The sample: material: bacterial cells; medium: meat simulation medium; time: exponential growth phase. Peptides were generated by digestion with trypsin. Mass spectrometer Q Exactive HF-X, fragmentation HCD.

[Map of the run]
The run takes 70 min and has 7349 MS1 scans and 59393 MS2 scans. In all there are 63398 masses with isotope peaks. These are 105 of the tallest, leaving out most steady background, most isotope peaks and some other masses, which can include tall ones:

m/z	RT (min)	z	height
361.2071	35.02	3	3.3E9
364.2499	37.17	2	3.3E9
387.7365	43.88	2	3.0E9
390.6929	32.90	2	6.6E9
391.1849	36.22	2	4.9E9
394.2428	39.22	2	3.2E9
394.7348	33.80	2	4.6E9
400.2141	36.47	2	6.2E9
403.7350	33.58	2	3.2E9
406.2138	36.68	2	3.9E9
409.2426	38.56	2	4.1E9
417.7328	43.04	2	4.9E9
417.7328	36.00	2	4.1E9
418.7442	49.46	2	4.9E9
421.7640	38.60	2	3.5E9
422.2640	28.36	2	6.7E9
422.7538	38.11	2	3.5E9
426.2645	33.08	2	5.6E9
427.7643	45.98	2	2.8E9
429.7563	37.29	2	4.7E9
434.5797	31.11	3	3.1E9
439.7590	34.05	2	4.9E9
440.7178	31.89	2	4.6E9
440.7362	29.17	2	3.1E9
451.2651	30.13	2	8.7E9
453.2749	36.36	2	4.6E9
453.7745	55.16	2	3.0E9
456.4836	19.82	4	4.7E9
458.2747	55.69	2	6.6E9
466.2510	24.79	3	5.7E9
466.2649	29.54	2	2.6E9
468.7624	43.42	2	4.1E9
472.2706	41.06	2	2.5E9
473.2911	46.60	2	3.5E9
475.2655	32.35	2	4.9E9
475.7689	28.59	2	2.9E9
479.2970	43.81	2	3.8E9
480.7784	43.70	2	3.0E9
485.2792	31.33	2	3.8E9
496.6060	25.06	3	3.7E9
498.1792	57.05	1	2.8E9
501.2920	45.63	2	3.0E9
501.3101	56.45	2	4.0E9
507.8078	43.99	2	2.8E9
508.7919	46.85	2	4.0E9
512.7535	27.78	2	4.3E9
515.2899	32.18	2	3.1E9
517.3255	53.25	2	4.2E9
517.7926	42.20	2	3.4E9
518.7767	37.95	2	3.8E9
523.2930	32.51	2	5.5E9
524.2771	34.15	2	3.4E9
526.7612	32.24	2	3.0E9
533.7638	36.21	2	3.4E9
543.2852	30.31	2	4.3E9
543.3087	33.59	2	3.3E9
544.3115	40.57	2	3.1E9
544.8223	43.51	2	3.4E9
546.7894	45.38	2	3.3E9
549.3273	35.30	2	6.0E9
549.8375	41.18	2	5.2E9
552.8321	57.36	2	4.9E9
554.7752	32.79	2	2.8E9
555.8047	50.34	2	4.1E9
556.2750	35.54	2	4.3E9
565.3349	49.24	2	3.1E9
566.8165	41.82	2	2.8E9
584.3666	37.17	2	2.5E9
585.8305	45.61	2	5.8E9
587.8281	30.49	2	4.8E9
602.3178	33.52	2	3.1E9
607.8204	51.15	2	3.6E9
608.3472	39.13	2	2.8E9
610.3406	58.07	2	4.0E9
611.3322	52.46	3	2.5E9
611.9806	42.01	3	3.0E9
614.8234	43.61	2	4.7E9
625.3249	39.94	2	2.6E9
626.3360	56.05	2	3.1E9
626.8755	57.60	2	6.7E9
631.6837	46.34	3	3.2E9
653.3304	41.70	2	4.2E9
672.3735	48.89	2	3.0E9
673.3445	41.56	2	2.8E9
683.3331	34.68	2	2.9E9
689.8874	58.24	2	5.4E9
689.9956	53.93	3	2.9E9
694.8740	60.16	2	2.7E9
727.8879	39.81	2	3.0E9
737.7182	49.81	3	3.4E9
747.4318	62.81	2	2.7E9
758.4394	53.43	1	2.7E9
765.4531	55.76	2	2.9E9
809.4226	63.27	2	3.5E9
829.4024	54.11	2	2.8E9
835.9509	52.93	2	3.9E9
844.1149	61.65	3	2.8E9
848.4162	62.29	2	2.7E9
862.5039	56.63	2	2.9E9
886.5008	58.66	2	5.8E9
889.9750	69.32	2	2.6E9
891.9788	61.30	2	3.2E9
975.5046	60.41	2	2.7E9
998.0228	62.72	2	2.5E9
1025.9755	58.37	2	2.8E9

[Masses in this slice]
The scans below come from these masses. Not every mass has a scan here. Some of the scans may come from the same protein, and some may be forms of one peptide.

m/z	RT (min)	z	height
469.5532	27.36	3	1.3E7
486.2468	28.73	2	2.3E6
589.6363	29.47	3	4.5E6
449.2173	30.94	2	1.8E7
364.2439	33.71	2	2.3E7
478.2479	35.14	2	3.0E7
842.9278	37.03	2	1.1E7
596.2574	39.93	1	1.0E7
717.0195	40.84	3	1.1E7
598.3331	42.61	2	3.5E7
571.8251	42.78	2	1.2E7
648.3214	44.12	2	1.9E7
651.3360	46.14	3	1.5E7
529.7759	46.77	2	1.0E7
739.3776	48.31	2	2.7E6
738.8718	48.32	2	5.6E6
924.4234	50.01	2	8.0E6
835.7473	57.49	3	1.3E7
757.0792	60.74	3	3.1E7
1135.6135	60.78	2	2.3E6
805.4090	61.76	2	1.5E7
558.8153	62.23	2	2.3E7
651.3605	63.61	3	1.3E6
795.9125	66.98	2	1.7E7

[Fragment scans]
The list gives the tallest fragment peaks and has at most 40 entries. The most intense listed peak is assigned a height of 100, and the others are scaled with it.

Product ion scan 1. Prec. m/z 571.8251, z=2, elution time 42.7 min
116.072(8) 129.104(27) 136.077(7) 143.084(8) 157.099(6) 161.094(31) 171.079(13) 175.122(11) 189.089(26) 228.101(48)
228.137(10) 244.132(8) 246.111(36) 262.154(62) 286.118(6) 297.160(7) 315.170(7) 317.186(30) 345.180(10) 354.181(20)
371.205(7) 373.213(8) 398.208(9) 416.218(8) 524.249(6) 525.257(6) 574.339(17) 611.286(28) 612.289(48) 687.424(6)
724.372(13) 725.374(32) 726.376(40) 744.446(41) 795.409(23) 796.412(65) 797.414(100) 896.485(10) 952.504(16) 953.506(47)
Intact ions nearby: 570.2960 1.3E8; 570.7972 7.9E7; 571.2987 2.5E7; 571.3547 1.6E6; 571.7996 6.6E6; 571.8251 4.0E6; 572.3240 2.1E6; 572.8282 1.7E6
Best hit: GGNGLGLSIAQR
Probability correct: 90%
Protein: histidine kinase (C122C_0997, A0A9Q3SYC8)
Ion assignments:
116.072(8) [?] 129.104(27) [?] 136.077(7) [?] 143.084(8) [?] 157.099(6) [?] 161.094(31) [?] 171.079(13) [?] 175.122(11) [y1] 189.089(26) [?] 228.101(48) [?]
228.137(10) [?] 244.132(8) [?] 246.111(36) [?] 262.154(62) [?] 286.118(6) [b4] 297.160(7) [?] 315.170(7) [?] 317.186(30) [?] 345.180(10) [?] 354.181(20) [?]
371.205(7) [?] 373.213(8) [?] 398.208(9) [?] 416.218(8) [?] 524.249(6) [?] 525.257(6) [?] 574.339(17) [y5] 611.286(28) [?] 612.289(48) [?] 687.424(6) [y6]
724.372(13) [?] 725.374(32) [?] 726.376(40) [?] 744.446(41) [y7] 795.409(23) [?] 796.412(65) [?] 797.414(100) [?] 896.485(10) [?] 952.504(16) [?] 953.506(47) [?]
Probable second peptide in the scan: TSGVAISFDSR (2+, m/z 570.30): 189.089 (b2), 246.111 (b3), 262.154 (y2), 345.180 (b4), 416.218 (b5), 611.286 (y5), 724.372 (y6), 795.409 (y7)

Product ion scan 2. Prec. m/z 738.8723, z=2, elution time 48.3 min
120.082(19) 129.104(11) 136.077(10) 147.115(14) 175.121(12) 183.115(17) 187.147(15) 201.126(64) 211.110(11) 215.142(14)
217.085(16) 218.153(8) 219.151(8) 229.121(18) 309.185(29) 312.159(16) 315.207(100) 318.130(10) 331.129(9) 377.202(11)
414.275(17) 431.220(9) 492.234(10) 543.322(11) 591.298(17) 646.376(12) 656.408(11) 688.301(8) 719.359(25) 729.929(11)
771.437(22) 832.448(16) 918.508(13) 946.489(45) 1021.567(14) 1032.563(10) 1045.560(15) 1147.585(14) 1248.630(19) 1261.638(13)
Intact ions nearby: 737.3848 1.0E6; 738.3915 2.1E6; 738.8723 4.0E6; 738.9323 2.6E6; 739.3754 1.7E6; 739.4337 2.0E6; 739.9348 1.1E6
Best hit: EVTDNFDIEVPAK
Probability correct: 99%
Protein: Glycoside hydrolase family 65 protein (KIJ12_07930, A0A9Q3SYR9)
Ion assignments:
120.082(19) [imm. F] 129.104(11) [y1-H2O] 136.077(10) [?] 147.115(14) [y1] 175.121(12) [?] 183.115(17) [?] 187.147(15) [?] 201.126(64) [a2] 211.110(11) [b2-H2O] 215.142(14) [?]
217.085(16) [internal-TD] 218.153(8) [y2] 219.151(8) [?] 229.121(18) [b2] 309.185(29) [?] 312.159(16) [b3-H2O] 315.207(100) [y3] 318.130(10) [?] 331.129(9) [internal-TDN] 377.202(11) [?]
414.275(17) [y4] 431.220(9) [?] 492.234(10) [?] 543.322(11) [y5] 591.298(17) [?] 646.376(12) [?] 656.408(11) [y6] 688.301(8) [b6-H2O] 719.359(25) [?] 729.929(11) [?]
771.437(22) [y7] 832.448(16) [?] 918.508(13) [y8] 946.489(45) [?] 1021.567(14) [?] 1032.563(10) [y9] 1045.560(15) [?] 1147.585(14) [y10] 1248.630(19) [y11] 1261.638(13) [?]
Probable second peptide in the scan: LTDTVNLQVDMAR (2+, m/z 738.39): 175.121 (y1), 215.142 (b2), 377.202 (y3), 431.220 (b4), 492.234 (y4), 591.298 (y5), 719.359 (y6), 832.448 (y7), 946.489 (y8), 1045.560 (y9), 1261.638 (y11)

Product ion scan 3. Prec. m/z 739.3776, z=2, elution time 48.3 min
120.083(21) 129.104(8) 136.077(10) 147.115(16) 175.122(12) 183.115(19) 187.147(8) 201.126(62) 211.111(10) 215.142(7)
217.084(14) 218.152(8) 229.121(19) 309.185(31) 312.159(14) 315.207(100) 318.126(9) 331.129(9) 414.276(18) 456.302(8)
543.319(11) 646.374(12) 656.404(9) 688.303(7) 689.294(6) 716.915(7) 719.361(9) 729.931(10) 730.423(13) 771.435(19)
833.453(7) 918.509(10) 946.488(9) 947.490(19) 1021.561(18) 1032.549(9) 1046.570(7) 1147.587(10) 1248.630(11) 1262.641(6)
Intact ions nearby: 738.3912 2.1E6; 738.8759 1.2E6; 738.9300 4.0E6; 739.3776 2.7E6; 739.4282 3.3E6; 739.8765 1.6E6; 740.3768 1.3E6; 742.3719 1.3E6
Best hit: EVTDNFDIEVPAK picked at isotope +1
Probability correct: 99%
Protein: Glycoside hydrolase family 65 protein (KIJ12_07930, A0A9Q3SYR9)
Ion assignments:
120.083(21) [imm. F] 129.104(8) [y1-H2O] 136.077(10) [?] 147.115(16) [y1] 175.122(12) [?] 183.115(19) [?] 187.147(8) [?] 201.126(62) [a2] 211.111(10) [b2-H2O] 215.142(7) [?]
217.084(14) [internal-TD] 218.152(8) [y2] 229.121(19) [b2] 309.185(31) [?] 312.159(14) [b3-H2O] 315.207(100) [y3] 318.126(9) [?] 331.129(9) [internal-TDN] 414.276(18) [y4] 456.302(8) [?]
543.319(11) [y5] 646.374(12) [?] 656.404(9) [y6] 688.303(7) [b6-H2O] 689.294(6) [?] 716.915(7) [?] 719.361(9) [?] 729.931(10) [?] 730.423(13) [?] 771.435(19) [y7]
833.453(7) [?] 918.509(10) [y8] 946.488(9) [?] 947.490(19) [?] 1021.561(18) [?] 1032.549(9) [y9] 1046.570(7) [?] 1147.587(10) [y10] 1248.630(11) [y11] 1262.641(6) [?]

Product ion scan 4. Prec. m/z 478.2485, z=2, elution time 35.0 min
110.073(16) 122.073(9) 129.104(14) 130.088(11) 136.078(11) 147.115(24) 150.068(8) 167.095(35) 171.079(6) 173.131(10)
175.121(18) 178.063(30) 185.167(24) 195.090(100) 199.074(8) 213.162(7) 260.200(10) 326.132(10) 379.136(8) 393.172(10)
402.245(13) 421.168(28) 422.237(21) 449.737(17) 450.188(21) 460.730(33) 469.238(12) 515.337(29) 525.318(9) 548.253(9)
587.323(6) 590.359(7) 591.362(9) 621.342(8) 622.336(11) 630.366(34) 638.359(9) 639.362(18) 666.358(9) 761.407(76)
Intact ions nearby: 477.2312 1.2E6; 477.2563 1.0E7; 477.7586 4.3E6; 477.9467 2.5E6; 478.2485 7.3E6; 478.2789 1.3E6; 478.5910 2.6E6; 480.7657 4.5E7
Best hit: GHMDLLNR
Probability correct: 99%
Protein: histidine kinase (C122C_0997, A0A9Q3SYC8)
Ion assignments:
110.073(16) [imm. H] 122.073(9) [?] 129.104(14) [?] 130.088(11) [?] 136.078(11) [?] 147.115(24) [?] 150.068(8) [?] 167.095(35) [a2] 171.079(6) [?] 173.131(10) [?]
175.121(18) [y1] 178.063(30) [?] 185.167(24) [?] 195.090(100) [b2] 199.074(8) [?] 213.162(7) [?] 260.200(10) [?] 326.132(10) [b3] 379.136(8) [?] 393.172(10) [?]
402.245(13) [?] 421.168(28) [?] 422.237(21) [?] 449.737(17) [y7²⁺] 450.188(21) [?] 460.730(33) [?] 469.238(12) [precursor-H2O²⁺] 515.337(29) [y4] 525.318(9) [?] 548.253(9) [?]
587.323(6) [?] 590.359(7) [?] 591.362(9) [?] 621.342(8) [?] 622.336(11) [?] 630.366(34) [y5] 638.359(9) [?] 639.362(18) [?] 666.358(9) [?] 761.407(76) [y6]

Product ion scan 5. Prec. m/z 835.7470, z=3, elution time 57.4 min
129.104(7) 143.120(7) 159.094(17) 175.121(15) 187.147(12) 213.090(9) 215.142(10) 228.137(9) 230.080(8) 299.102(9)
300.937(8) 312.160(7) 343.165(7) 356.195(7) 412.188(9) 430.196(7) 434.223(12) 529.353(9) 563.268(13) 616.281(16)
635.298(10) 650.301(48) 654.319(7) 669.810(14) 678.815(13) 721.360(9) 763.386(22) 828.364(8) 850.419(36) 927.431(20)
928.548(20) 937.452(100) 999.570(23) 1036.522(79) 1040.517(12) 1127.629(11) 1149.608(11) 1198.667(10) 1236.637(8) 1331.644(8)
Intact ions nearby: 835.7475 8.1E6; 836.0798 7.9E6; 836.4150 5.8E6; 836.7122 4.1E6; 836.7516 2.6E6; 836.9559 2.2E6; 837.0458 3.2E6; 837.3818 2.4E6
Best hit: WGKDEPDVLNDSIVSSLSEMQR
Probability correct: 99%
Protein: histidine kinase (C122C_0997, A0A9Q3SYC8)
Ion assignments:
129.104(7) [?] 143.120(7) [?] 159.094(17) [imm. W] 175.121(15) [y1] 187.147(12) [?] 213.090(9) [internal-PD] 215.142(10) [?] 228.137(9) [internal-LN] 230.080(8) [internal-ND] 299.102(9) [?]
300.937(8) [?] 312.160(7) [internal-PDV] 343.165(7) [internal-LND] 356.195(7) [?] 412.188(9) [?] 430.196(7) [internal-GKDE] 434.223(12) [y3] 529.353(9) [?] 563.268(13) [y4] 616.281(16) [b5]
635.298(10) [b11²⁺] 650.301(48) [y5] 654.319(7) [internal-PDVLND] 669.810(14) [b12-H2O²⁺] 678.815(13) [b12²⁺] 721.360(9) [?] 763.386(22) [y6] 828.364(8) [b7] 850.419(36) [y7] 927.431(20) [b8]
928.548(20) [?] 937.452(100) [y8] 999.570(23) [?] 1036.522(79) [y9] 1040.517(12) [b9] 1127.629(11) [?] 1149.608(11) [y10] 1198.667(10) [?] 1236.637(8) [y11] 1331.644(8) [?]
Probable second peptide in the scan: TLEEAQAGDNIGALLR (2+, m/z 835.95): 215.142 (b2), 529.353 (y5), 999.570 (y10), 1127.629 (y11), 1198.667 (y12)

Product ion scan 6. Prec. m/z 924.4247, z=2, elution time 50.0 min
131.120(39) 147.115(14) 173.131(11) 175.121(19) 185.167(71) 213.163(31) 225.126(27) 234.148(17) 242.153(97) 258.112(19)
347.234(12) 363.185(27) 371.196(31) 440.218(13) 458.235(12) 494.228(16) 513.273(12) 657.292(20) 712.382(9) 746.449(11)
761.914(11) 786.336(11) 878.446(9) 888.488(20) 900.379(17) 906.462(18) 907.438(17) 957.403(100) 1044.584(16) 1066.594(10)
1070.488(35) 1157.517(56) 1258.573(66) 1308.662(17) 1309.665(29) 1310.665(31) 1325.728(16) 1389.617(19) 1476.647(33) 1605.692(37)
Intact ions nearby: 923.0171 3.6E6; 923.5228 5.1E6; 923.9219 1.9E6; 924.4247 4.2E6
Best hit: LQESMTSLGNEYMGMR picked at isotope +1
Probability correct: 99%
Protein: Glycoside hydrolase family 65 protein (KIJ12_07930, A0A9Q3SYR9)
Ion assignments:
131.120(39) [?] 147.115(14) [?] 173.131(11) [?] 175.121(19) [y1] 185.167(71) [?] 213.163(31) [?] 225.126(27) [b2-NH3] 234.148(17) [?] 242.153(97) [b2] 258.112(19) [internal-QE]
347.234(12) [?] 363.185(27) [y3] 371.196(31) [b3] 440.218(13) [b4-H2O] 458.235(12) [b4] 494.228(16) [y4] 513.273(12) [?] 657.292(20) [y5] 712.382(9) [?] 746.449(11) [?]
761.914(11) [?] 786.336(11) [y6] 878.446(9) [?] 888.488(20) [?] 900.379(17) [y7] 906.462(18) [?] 907.438(17) [?] 957.403(100) [y8] 1044.584(16) [?] 1066.594(10) [?]
1070.488(35) [y9] 1157.517(56) [y10] 1258.573(66) [y11] 1308.662(17) [?] 1309.665(29) [?] 1310.665(31) [?] 1325.728(16) [?] 1389.617(19) [y12] 1476.647(33) [y13] 1605.692(37) [y14]

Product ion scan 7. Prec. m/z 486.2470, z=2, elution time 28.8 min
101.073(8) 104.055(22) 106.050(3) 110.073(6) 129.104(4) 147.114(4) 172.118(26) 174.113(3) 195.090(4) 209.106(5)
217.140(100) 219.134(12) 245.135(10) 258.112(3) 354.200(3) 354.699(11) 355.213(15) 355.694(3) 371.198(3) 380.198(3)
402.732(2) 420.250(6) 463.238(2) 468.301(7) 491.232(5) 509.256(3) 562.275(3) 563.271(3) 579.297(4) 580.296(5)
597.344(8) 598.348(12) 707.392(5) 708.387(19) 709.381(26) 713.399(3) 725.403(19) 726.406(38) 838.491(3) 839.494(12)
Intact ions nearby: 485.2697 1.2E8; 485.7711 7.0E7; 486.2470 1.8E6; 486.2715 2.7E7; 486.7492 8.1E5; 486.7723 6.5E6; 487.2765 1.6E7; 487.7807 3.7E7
Best hit: GHM[Oxidation]DLLNR
Probability correct: 40%
Runners-up: other, probability 60%
Protein: histidine kinase (C122C_0997, A0A9Q3SYC8), if the peptide is right
Ion assignments:
101.073(8) [?] 104.055(22) [imm. M] 106.050(3) [?] 110.073(6) [imm. H] 129.104(4) [?] 147.114(4) [?] 172.118(26) [?] 174.113(3) [?] 195.090(4) [b2] 209.106(5) [?]
217.140(100) [?] 219.134(12) [?] 245.135(10) [?] 258.112(3) [?] 354.200(3) [?] 354.699(11) [?] 355.213(15) [?] 355.694(3) [?] 371.198(3) [?] 380.198(3) [y6-H2O²⁺]
402.732(2) [?] 420.250(6) [?] 463.238(2) [?] 468.301(7) [?] 491.232(5) [?] 509.256(3) [?] 562.275(3) [?] 563.271(3) [?] 579.297(4) [?] 580.296(5) [?]
597.344(8) [?] 598.348(12) [?] 707.392(5) [?] 708.387(19) [?] 709.381(26) [?] 713.399(3) [y6-CH4SO] 725.403(19) [?] 726.406(38) [?] 838.491(3) [?] 839.494(12) [?]

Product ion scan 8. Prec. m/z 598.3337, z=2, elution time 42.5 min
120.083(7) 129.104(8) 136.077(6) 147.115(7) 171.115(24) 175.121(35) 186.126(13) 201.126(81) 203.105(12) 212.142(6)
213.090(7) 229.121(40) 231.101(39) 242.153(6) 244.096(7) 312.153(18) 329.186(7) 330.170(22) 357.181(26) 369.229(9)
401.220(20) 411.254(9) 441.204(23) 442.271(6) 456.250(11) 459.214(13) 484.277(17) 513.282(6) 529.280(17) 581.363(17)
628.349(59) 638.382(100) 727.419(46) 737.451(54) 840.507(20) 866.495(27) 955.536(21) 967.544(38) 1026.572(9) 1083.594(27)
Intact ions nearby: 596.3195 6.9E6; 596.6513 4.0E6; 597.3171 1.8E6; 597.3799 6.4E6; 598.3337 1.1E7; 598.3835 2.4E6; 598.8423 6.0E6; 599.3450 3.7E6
Best hit: DITEVGGLVHR
Probability correct: 99%
Protein: histidine kinase (C122C_0997, A0A9Q3SYC8)
Ion assignments:
120.083(7) [?] 129.104(8) [?] 136.077(6) [?] 147.115(7) [?] 171.115(24) [internal-GL] 175.121(35) [y1] 186.126(13) [?] 201.126(81) [a2] 203.105(12) [internal-TE-CO] 212.142(6) [?]
213.090(7) [internal-TE-H2O] 229.121(40) [b2] 231.101(39) [internal-TE] 242.153(6) [?] 244.096(7) [?] 312.153(18) [?] 329.186(7) [?] 330.170(22) [b3] 357.181(26) [?] 369.229(9) [y7²⁺]
401.220(20) [?] 411.254(9) [y3] 441.204(23) [b4-H2O] 442.271(6) [?] 456.250(11) [?] 459.214(13) [b4] 484.277(17) [y9²⁺] 513.282(6) [?] 529.280(17) [?] 581.363(17) [y5]
628.349(59) [?] 638.382(100) [y6] 727.419(46) [?] 737.451(54) [y7] 840.507(20) [?] 866.495(27) [y8] 955.536(21) [?] 967.544(38) [y9] 1026.572(9) [?] 1083.594(27) [?]

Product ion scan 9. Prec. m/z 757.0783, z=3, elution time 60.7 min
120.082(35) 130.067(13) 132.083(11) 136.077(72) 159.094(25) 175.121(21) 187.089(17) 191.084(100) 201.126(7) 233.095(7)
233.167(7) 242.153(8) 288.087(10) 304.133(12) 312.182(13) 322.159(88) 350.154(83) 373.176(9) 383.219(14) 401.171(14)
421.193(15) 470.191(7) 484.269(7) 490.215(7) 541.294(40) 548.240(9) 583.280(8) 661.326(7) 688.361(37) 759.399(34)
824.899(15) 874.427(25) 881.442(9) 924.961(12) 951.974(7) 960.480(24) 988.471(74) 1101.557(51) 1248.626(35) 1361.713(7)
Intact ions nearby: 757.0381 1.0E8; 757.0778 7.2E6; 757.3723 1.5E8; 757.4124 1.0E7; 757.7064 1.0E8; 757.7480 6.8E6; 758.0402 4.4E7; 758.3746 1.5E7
Best hit: LQSLIAAQQQFVSDVSHELR
Probability correct: 60%
Runners-up: other, probability 40%
Protein: histidine kinase (C122C_0997, A0A9Q3SYC8), if the peptide is right
Ion assignments:
120.082(35) [imm. F] 130.067(13) [?] 132.083(11) [?] 136.077(72) [?] 159.094(25) [?] 175.121(21) [y1] 187.089(17) [?] 191.084(100) [?] 201.126(7) [?] 233.095(7) [?]
233.167(7) [?] 242.153(8) [b2] 288.087(10) [?] 304.133(12) [?] 312.182(13) [?] 322.159(88) [?] 350.154(83) [?] 373.176(9) [?] 383.219(14) [?] 401.171(14) [?]
421.193(15) [?] 470.191(7) [?] 484.269(7) [?] 490.215(7) [?] 541.294(40) [?] 548.240(9) [?] 583.280(8) [?] 661.326(7) [?] 688.361(37) [?] 759.399(34) [?]
824.899(15) [?] 874.427(25) [?] 881.442(9) [?] 924.961(12) [?] 951.974(7) [?] 960.480(24) [?] 988.471(74) [?] 1101.557(51) [?] 1248.626(35) [?] 1361.713(7) [?]

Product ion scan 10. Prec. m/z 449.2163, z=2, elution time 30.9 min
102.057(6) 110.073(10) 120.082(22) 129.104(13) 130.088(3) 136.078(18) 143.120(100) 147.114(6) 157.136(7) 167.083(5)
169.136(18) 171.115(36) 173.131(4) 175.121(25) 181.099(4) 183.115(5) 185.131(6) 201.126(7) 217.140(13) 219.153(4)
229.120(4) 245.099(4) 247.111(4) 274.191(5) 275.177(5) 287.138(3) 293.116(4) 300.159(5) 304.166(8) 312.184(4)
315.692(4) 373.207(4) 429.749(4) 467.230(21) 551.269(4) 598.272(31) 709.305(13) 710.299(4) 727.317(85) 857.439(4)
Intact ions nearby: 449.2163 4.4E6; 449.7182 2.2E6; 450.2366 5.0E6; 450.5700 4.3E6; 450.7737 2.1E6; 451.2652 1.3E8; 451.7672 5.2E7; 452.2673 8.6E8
Best hit: AVEMYER
Probability correct: 99%
Protein: Glycoside hydrolase family 65 protein (KIJ12_07930, A0A9Q3SYR9)
Ion assignments:
102.057(6) [imm. E] 110.073(10) [?] 120.082(22) [?] 129.104(13) [?] 130.088(3) [?] 136.078(18) [imm. Y] 143.120(100) [a2] 147.114(6) [?] 157.136(7) [?] 167.083(5) [?]
169.136(18) [?] 171.115(36) [b2] 173.131(4) [?] 175.121(25) [y1] 181.099(4) [?] 183.115(5) [?] 185.131(6) [?] 201.126(7) [internal-VE-CO] 217.140(13) [?] 219.153(4) [?]
229.120(4) [internal-VE] 245.099(4) [?] 247.111(4) [?] 274.191(5) [?] 275.177(5) [?] 287.138(3) [y2-NH3] 293.116(4) [internal-YE] 300.159(5) [b3] 304.166(8) [y2] 312.184(4) [?]
315.692(4) [?] 373.207(4) [?] 429.749(4) [?] 467.230(21) [y3] 551.269(4) [?] 598.272(31) [y4] 709.305(13) [y5-H2O] 710.299(4) [?] 727.317(85) [y5] 857.439(4) [?]

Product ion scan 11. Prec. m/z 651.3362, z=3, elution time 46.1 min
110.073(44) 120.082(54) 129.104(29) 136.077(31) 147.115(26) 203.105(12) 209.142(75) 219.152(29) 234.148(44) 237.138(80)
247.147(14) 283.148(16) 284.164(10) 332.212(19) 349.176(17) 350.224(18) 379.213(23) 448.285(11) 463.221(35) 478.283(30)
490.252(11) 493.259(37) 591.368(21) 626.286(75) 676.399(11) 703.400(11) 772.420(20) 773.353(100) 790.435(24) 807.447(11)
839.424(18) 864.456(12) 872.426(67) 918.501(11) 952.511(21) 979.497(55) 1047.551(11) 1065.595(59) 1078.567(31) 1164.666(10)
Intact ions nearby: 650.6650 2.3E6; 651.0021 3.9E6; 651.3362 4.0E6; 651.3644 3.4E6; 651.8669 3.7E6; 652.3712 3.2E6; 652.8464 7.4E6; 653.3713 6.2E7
Best hit: not identified

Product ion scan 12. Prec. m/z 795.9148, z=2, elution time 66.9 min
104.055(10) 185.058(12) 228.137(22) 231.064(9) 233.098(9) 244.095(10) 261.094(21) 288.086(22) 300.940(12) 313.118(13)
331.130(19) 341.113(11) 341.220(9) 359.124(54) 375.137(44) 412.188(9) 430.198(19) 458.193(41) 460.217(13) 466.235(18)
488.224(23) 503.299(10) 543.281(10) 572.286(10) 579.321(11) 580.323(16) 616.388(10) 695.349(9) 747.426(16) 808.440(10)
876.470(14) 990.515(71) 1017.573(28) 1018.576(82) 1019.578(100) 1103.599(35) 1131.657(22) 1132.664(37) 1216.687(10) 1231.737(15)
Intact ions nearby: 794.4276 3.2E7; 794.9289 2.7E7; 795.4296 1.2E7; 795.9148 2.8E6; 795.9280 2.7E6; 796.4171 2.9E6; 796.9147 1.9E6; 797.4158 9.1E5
Best hit: MENLINEMLNLTR
Probability correct: 99%
Protein: histidine kinase (C122C_0997, A0A9Q3SYC8)
Ion assignments:
104.055(10) [imm. M] 185.058(12) [?] 228.137(22) [?] 231.064(9) [?] 233.098(9) [a2] 244.095(10) [?] 261.094(21) [b2] 288.086(22) [?] 300.940(12) [?] 313.118(13) [?]
331.130(19) [?] 341.113(11) [?] 341.220(9) [internal-NLI] 359.124(54) [?] 375.137(44) [b3] 412.188(9) [?] 430.198(19) [?] 458.193(41) [?] 460.217(13) [?] 466.235(18) [?]
488.224(23) [b4] 503.299(10) [y4] 543.281(10) [?] 572.286(10) [?] 579.321(11) [?] 580.323(16) [?] 616.388(10) [y5] 695.349(9) [?] 747.426(16) [y6] 808.440(10) [?]
876.470(14) [y7] 990.515(71) [y8] 1017.573(28) [?] 1018.576(82) [?] 1019.578(100) [?] 1103.599(35) [y9] 1131.657(22) [?] 1132.664(37) [?] 1216.687(10) [y10] 1231.737(15) [?]

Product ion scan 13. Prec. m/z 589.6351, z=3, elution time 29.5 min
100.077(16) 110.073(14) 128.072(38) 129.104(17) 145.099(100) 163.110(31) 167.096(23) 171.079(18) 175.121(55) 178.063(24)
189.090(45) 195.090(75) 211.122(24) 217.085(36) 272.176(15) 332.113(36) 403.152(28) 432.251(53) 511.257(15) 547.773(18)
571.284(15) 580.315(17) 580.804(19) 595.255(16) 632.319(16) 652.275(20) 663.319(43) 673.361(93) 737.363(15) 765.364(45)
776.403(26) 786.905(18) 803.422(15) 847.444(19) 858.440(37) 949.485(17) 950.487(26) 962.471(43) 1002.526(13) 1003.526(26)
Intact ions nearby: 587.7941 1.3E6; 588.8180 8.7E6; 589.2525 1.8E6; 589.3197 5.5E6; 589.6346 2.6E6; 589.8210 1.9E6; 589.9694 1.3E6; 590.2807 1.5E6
Best hit: none found

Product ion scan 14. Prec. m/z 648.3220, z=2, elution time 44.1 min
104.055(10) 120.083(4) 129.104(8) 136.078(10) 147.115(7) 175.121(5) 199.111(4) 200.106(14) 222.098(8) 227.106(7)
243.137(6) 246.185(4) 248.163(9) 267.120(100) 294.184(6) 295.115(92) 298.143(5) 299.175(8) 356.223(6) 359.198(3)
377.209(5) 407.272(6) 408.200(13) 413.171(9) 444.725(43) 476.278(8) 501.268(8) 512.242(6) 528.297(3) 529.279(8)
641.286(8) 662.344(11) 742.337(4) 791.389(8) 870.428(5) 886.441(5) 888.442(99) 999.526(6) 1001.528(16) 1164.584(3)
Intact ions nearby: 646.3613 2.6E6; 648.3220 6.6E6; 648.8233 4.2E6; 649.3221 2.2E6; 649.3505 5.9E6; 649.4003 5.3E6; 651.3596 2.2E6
Best hit: MYLPEADVETK
Probability correct: 99%
Protein: Glycoside hydrolase family 65 protein (KIJ12_07930, A0A9Q3SYR9)
Ion assignments:
104.055(10) [imm. M] 120.083(4) [?] 129.104(8) [y1-H2O] 136.078(10) [imm. Y] 147.115(7) [y1] 175.121(5) [?] 199.111(4) [internal-PE-CO] 200.106(14) [?] 222.098(8) [?] 227.106(7) [internal-PE]
243.137(6) [?] 246.185(4) [?] 248.163(9) [y2] 267.120(100) [a2] 294.184(6) [?] 295.115(92) [b2] 298.143(5) [internal-PEA] 299.175(8) [?] 356.223(6) [?] 359.198(3) [y3-H2O]
377.209(5) [y3] 407.272(6) [?] 408.200(13) [b3] 413.171(9) [internal-PEAD] 444.725(43) [y8²⁺] 476.278(8) [y4] 501.268(8) [y9²⁺] 512.242(6) [internal-PEADV] 528.297(3) [?] 529.279(8) [?]
641.286(8) [internal-PEADVE] 662.344(11) [y6] 742.337(4) [?] 791.389(8) [y7] 870.428(5) [y8-H2O] 886.441(5) [?] 888.442(99) [y8] 999.526(6) [?] 1001.528(16) [y9] 1164.584(3) [y10]

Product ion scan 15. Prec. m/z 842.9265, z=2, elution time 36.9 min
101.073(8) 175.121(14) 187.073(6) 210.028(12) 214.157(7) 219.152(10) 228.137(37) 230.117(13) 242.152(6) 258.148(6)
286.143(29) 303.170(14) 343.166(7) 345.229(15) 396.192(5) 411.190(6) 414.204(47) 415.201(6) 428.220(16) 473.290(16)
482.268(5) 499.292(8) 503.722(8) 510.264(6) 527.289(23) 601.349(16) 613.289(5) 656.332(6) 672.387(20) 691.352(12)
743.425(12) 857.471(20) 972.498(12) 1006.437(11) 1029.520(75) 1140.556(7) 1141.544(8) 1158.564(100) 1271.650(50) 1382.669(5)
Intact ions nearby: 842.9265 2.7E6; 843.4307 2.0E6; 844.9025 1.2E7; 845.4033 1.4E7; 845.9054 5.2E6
Best hit: ADVQIEGDNAAQQGIR
Probability correct: 99%
Protein: Glycoside hydrolase family 65 protein (KIJ12_07930, A0A9Q3SYR9)
Ion assignments:
101.073(8) [imm. Q] 175.121(14) [y1] 187.073(6) [b2] 210.028(12) [?] 214.157(7) [internal-QI-CO] 219.152(10) [?] 228.137(37) [internal-VQ] 230.117(13) [?] 242.152(6) [internal-QI] 258.148(6) [a3]
286.143(29) [b3] 303.170(14) [?] 343.166(7) [internal-DVQ] 345.229(15) [y3] 396.192(5) [b4-H2O] 411.190(6) [?] 414.204(47) [b4] 415.201(6) [?] 428.220(16) [internal-QIEG] 473.290(16) [y4]
482.268(5) [?] 499.292(8) [a5] 503.722(8) [?] 510.264(6) [b5-NH3] 527.289(23) [b5] 601.349(16) [y5] 613.289(5) [?] 656.332(6) [b6] 672.387(20) [y6] 691.352(12) [y13-H2O²⁺]
743.425(12) [y7] 857.471(20) [y8] 972.498(12) [y9] 1006.437(11) [?] 1029.520(75) [y10] 1140.556(7) [y11-H2O] 1141.544(8) [y11-NH3] 1158.564(100) [y11] 1271.650(50) [y12] 1382.669(5) [?]

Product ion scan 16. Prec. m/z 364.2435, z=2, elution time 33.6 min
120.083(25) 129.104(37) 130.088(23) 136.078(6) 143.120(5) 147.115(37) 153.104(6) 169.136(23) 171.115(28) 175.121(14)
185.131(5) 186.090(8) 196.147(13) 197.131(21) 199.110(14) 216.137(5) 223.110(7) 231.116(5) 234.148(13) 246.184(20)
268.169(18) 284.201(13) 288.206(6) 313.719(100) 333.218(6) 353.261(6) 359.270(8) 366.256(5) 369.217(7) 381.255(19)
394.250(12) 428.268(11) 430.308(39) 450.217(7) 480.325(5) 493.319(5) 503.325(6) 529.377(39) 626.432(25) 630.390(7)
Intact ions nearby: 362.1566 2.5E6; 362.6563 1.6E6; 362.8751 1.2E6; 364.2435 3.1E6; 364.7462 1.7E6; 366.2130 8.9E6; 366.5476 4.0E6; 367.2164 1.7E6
Best hit: TPVAIVK
Probability correct: 99%
Protein: histidine kinase (C122C_0997, A0A9Q3SYC8)
Ion assignments:
120.083(25) [?] 129.104(37) [y1-H2O] 130.088(23) [y1-NH3] 136.078(6) [?] 143.120(5) [?] 147.115(37) [y1] 153.104(6) [?] 169.136(23) [internal-PV-CO] 171.115(28) [a2] 175.121(14) [?]
185.131(5) [internal-AI] 186.090(8) [?] 196.147(13) [?] 197.131(21) [internal-PV] 199.110(14) [b2] 216.137(5) [?] 223.110(7) [?] 231.116(5) [?] 234.148(13) [?] 246.184(20) [y2]
268.169(18) [internal-PVA] 284.201(13) [internal-VAI] 288.206(6) [?] 313.719(100) [y6²⁺] 333.218(6) [?] 353.261(6) [?] 359.270(8) [y3] 366.256(5) [?] 369.217(7) [b4] 381.255(19) [internal-PVAI]
394.250(12) [?] 428.268(11) [?] 430.308(39) [y4] 450.217(7) [?] 480.325(5) [internal-PVAIV] 493.319(5) [?] 503.325(6) [?] 529.377(39) [y5] 626.432(25) [y6] 630.390(7) [?]

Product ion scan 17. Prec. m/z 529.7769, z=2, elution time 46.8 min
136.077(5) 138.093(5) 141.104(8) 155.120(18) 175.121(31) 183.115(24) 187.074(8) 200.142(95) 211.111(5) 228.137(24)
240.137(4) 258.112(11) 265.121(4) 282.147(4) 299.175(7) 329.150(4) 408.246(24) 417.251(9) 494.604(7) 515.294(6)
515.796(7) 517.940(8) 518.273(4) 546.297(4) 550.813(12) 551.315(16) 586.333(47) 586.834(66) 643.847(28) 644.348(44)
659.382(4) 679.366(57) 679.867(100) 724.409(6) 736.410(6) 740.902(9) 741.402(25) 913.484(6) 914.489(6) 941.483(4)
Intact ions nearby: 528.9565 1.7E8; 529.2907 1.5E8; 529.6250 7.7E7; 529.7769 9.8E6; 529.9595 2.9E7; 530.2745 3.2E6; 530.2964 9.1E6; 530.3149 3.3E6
Best hit: NGYPLYFGK
Probability correct: 60%
Runners-up: other, probability 40%
Protein: Glycoside hydrolase family 65 protein (KIJ12_07930, A0A9Q3SYR9), if the peptide is right
Ion assignments:
136.077(5) [imm. Y] 138.093(5) [?] 141.104(8) [?] 155.120(18) [?] 175.121(31) [?] 183.115(24) [?] 187.074(8) [?] 200.142(95) [?] 211.111(5) [?] 228.137(24) [?]
240.137(4) [?] 258.112(11) [?] 265.121(4) [?] 282.147(4) [?] 299.175(7) [?] 329.150(4) [?] 408.246(24) [?] 417.251(9) [?] 494.604(7) [?] 515.294(6) [?]
515.796(7) [?] 517.940(8) [?] 518.273(4) [?] 546.297(4) [?] 550.813(12) [?] 551.315(16) [?] 586.333(47) [?] 586.834(66) [?] 643.847(28) [?] 644.348(44) [?]
659.382(4) [?] 679.366(57) [?] 679.867(100) [?] 724.409(6) [y6] 736.410(6) [?] 740.902(9) [?] 741.402(25) [?] 913.484(6) [?] 914.489(6) [?] 941.483(4) [?]

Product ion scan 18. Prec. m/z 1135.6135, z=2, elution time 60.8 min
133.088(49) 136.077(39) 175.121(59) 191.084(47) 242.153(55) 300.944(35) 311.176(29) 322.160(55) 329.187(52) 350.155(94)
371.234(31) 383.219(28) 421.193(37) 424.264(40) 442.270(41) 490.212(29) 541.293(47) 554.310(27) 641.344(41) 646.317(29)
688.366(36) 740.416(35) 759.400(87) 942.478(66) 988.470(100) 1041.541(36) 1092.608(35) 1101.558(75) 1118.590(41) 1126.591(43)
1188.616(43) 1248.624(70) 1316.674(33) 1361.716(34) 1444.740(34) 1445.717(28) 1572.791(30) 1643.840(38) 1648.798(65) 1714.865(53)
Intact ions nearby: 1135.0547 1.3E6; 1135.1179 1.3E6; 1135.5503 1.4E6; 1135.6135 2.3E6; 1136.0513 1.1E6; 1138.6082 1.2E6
Best hit: LQSLIAAQQQFVSDVSHELR picked at isotope +1
Probability correct: 99%
Protein: histidine kinase (C122C_0997, A0A9Q3SYC8)
Ion assignments:
133.088(49) [?] 136.077(39) [?] 175.121(59) [y1] 191.084(47) [?] 242.153(55) [b2] 300.944(35) [?] 311.176(29) [b3-H2O] 322.160(55) [?] 329.187(52) [b3] 350.155(94) [?]
371.234(31) [?] 383.219(28) [?] 421.193(37) [?] 424.264(40) [b4-H2O] 442.270(41) [b4] 490.212(29) [?] 541.293(47) [?] 554.310(27) [y4] 641.344(41) [y5] 646.317(29) [?]
688.366(36) [?] 740.416(35) [y6] 759.400(87) [?] 942.478(66) [y8] 988.470(100) [?] 1041.541(36) [y9] 1092.608(35) [?] 1101.558(75) [?] 1118.590(41) [?] 1126.591(43) [precursor-NH3²⁺]
1188.616(43) [y10] 1248.624(70) [?] 1316.674(33) [y11] 1361.716(34) [?] 1444.740(34) [y12] 1445.717(28) [?] 1572.791(30) [y13] 1643.840(38) [y14] 1648.798(65) [?] 1714.865(53) [y15]

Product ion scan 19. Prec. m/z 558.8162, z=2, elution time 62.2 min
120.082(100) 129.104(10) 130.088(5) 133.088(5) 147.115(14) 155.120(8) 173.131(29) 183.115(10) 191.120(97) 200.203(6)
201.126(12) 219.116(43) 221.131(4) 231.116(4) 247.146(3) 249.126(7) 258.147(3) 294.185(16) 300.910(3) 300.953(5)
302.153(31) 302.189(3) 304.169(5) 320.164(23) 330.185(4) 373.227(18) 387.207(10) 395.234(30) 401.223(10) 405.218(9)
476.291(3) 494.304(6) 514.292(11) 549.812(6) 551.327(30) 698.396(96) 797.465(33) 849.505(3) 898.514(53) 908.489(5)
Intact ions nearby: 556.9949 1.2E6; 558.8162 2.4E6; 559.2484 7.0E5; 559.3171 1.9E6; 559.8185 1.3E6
Best hit: AFTVFGVTFK
Probability correct: 99%
Protein: Glycoside hydrolase family 65 protein (KIJ12_07930, A0A9Q3SYR9)
Ion assignments:
120.082(100) [imm. F] 129.104(10) [y1-H2O] 130.088(5) [y1-NH3] 133.088(5) [?] 147.115(14) [y1] 155.120(8) [?] 173.131(29) [internal-TV-CO] 183.115(10) [internal-TV-H2O] 191.120(97) [a2] 200.203(6) [?]
201.126(12) [internal-TV] 219.116(43) [b2] 221.131(4) [internal-FT-CO] 231.116(4) [internal-FT-H2O] 247.146(3) [internal-VF] 249.126(7) [internal-FT] 258.147(3) [internal-GVT] 294.185(16) [y2] 300.910(3) [?] 300.953(5) [?]
302.153(31) [b3-H2O] 302.189(3) [?] 304.169(5) [internal-VFG] 320.164(23) [b3] 330.185(4) [?] 373.227(18) [?] 387.207(10) [?] 395.234(30) [y3] 401.223(10) [b4-H2O] 405.218(9) [internal-TVFG]
476.291(3) [y4-H2O] 494.304(6) [y4] 514.292(11) [y9-H2O²⁺] 549.812(6) [precursor-H2O²⁺] 551.327(30) [y5] 698.396(96) [y6] 797.465(33) [y7] 849.505(3) [?] 898.514(53) [y8] 908.489(5) [?]

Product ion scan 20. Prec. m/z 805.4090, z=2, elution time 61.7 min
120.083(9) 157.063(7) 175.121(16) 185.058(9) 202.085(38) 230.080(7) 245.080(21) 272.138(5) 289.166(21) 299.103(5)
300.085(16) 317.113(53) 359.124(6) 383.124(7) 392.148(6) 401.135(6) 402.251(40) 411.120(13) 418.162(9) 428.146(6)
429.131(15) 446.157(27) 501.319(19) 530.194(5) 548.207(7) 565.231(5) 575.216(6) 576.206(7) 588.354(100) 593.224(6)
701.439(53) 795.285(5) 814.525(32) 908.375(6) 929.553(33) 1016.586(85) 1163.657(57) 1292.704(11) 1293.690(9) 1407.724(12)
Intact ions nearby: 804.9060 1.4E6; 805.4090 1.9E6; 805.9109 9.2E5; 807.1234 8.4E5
Best hit: SNDEFSDLISVLNR picked at isotope +1
Probability correct: 99%
Protein: histidine kinase (C122C_0997, A0A9Q3SYC8)
Ion assignments:
120.083(9) [imm. F] 157.063(7) [?] 175.121(16) [y1] 185.058(9) [b2-NH3] 202.085(38) [b2] 230.080(7) [internal-ND] 245.080(21) [internal-DE] 272.138(5) [y2-NH3] 289.166(21) [y2] 299.103(5) [b3-H2O]
300.085(16) [b3-NH3] 317.113(53) [b3] 359.124(6) [internal-NDE] 383.124(7) [?] 392.148(6) [internal-DEF] 401.135(6) [?] 402.251(40) [y3] 411.120(13) [?] 418.162(9) [a4] 428.146(6) [b4-H2O]
429.131(15) [b4-NH3] 446.157(27) [b4] 501.319(19) [y4] 530.194(5) [?] 548.207(7) [?] 565.231(5) [a5] 575.216(6) [b5-H2O] 576.206(7) [b5-NH3] 588.354(100) [y5] 593.224(6) [b5]
701.439(53) [y6] 795.285(5) [b7] 814.525(32) [y7] 908.375(6) [b8] 929.553(33) [y8] 1016.586(85) [y9] 1163.657(57) [y10] 1292.704(11) [y11] 1293.690(9) [?] 1407.724(12) [y12]

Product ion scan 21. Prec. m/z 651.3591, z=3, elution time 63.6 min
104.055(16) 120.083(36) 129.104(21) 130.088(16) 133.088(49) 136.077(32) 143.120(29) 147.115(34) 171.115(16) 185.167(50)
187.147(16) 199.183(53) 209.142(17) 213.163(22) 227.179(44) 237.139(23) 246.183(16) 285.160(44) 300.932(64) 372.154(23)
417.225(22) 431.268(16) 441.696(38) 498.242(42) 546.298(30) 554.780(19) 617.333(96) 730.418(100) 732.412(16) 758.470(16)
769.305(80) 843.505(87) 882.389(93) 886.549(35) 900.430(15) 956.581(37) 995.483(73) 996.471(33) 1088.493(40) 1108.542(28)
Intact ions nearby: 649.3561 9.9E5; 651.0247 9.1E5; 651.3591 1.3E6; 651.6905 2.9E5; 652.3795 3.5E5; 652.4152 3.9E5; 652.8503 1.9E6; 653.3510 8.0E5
Best hit: QDHMEQILIILADNAVK picked at isotope +1
Probability correct: 99%
Protein: histidine kinase (C122C_0997, A0A9Q3SYC8)
Ion assignments:
104.055(16) [imm. M] 120.083(36) [?] 129.104(21) [y1-H2O] 130.088(16) [y1-NH3] 133.088(49) [?] 136.077(32) [?] 143.120(29) [internal-AV-CO] 147.115(34) [y1] 171.115(16) [internal-AV] 185.167(50) [?]
187.147(16) [?] 199.183(53) [internal-IL-CO] 209.142(17) [?] 213.163(22) [?] 227.179(44) [internal-IL] 237.139(23) [?] 246.183(16) [y2] 285.160(44) [internal-NAV] 300.932(64) [?] 372.154(23) [internal-ADNA]
417.225(22) [?] 431.268(16) [y4] 441.696(38) [b7²⁺] 498.242(42) [b8²⁺] 546.298(30) [y5] 554.780(19) [b9²⁺] 617.333(96) [y6] 730.418(100) [y7] 732.412(16) [?] 758.470(16) [?]
769.305(80) [b6] 843.505(87) [y8] 882.389(93) [b7] 886.549(35) [?] 900.430(15) [?] 956.581(37) [y9] 995.483(73) [b8] 996.471(33) [?] 1088.493(40) [?] 1108.542(28) [b9]

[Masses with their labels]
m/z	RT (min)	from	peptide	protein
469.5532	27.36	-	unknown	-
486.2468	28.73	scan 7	GHM[Oxidation]DLLNR (only a guess)	histidine kinase (A0A9Q3SYC8), if the peptide is right
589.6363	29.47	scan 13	unknown	-
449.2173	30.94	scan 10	AVEMYER	Glycoside hydrolase family 65 protein (A0A9Q3SYR9)
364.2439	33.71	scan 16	TPVAIVK	histidine kinase (A0A9Q3SYC8)
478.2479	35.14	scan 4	GHMDLLNR	histidine kinase (A0A9Q3SYC8)
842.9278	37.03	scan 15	ADVQIEGDNAAQQGIR	Glycoside hydrolase family 65 protein (A0A9Q3SYR9)
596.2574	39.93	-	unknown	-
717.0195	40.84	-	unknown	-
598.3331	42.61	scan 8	DITEVGGLVHR	histidine kinase (A0A9Q3SYC8)
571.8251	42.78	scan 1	GGNGLGLSIAQR	histidine kinase (A0A9Q3SYC8)
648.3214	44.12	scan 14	MYLPEADVETK	Glycoside hydrolase family 65 protein (A0A9Q3SYR9)
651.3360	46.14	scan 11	unknown	-
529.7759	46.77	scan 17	NGYPLYFGK (uncertain)	Glycoside hydrolase family 65 protein (A0A9Q3SYR9), if the peptide is right
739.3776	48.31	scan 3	EVTDNFDIEVPAK picked at isotope +1	Glycoside hydrolase family 65 protein (A0A9Q3SYR9)
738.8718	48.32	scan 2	EVTDNFDIEVPAK	Glycoside hydrolase family 65 protein (A0A9Q3SYR9)
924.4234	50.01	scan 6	LQESMTSLGNEYMGMR picked at isotope +1	Glycoside hydrolase family 65 protein (A0A9Q3SYR9)
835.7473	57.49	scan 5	WGKDEPDVLNDSIVSSLSEMQR	histidine kinase (A0A9Q3SYC8)
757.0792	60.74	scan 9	LQSLIAAQQQFVSDVSHELR (uncertain)	histidine kinase (A0A9Q3SYC8), if the peptide is right
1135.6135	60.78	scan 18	LQSLIAAQQQFVSDVSHELR picked at isotope +1	histidine kinase (A0A9Q3SYC8)
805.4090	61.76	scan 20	SNDEFSDLISVLNR picked at isotope +1	histidine kinase (A0A9Q3SYC8)
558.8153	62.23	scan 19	AFTVFGVTFK	Glycoside hydrolase family 65 protein (A0A9Q3SYR9)
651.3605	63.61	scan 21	QDHMEQILIILADNAVK picked at isotope +1	histidine kinase (A0A9Q3SYC8)
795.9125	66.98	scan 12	MENLINEMLNLTR	histidine kinase (A0A9Q3SYC8)

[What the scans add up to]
- Scans 1, 4, 5, 8, 12, 16, 18, 20 and 21: 9 peptides of histidine kinase (C122C_0997, A0A9Q3SYC8). These scans cover residues 110-123, 128-197, 208-218, 248-264 and 318-329 of its 368 residues. Scans 7 and 9 may belong here too.
- Scans 2, 3, 6, 10, 14, 15 and 19: 6 peptides of Glycoside hydrolase family 65 protein (KIJ12_07930, A0A9Q3SYR9). These scans cover residues 24-39, 123-132, 233-245, 302-317, 535-545 and 647-653 of its 756 residues. Scan 17 may belong here too.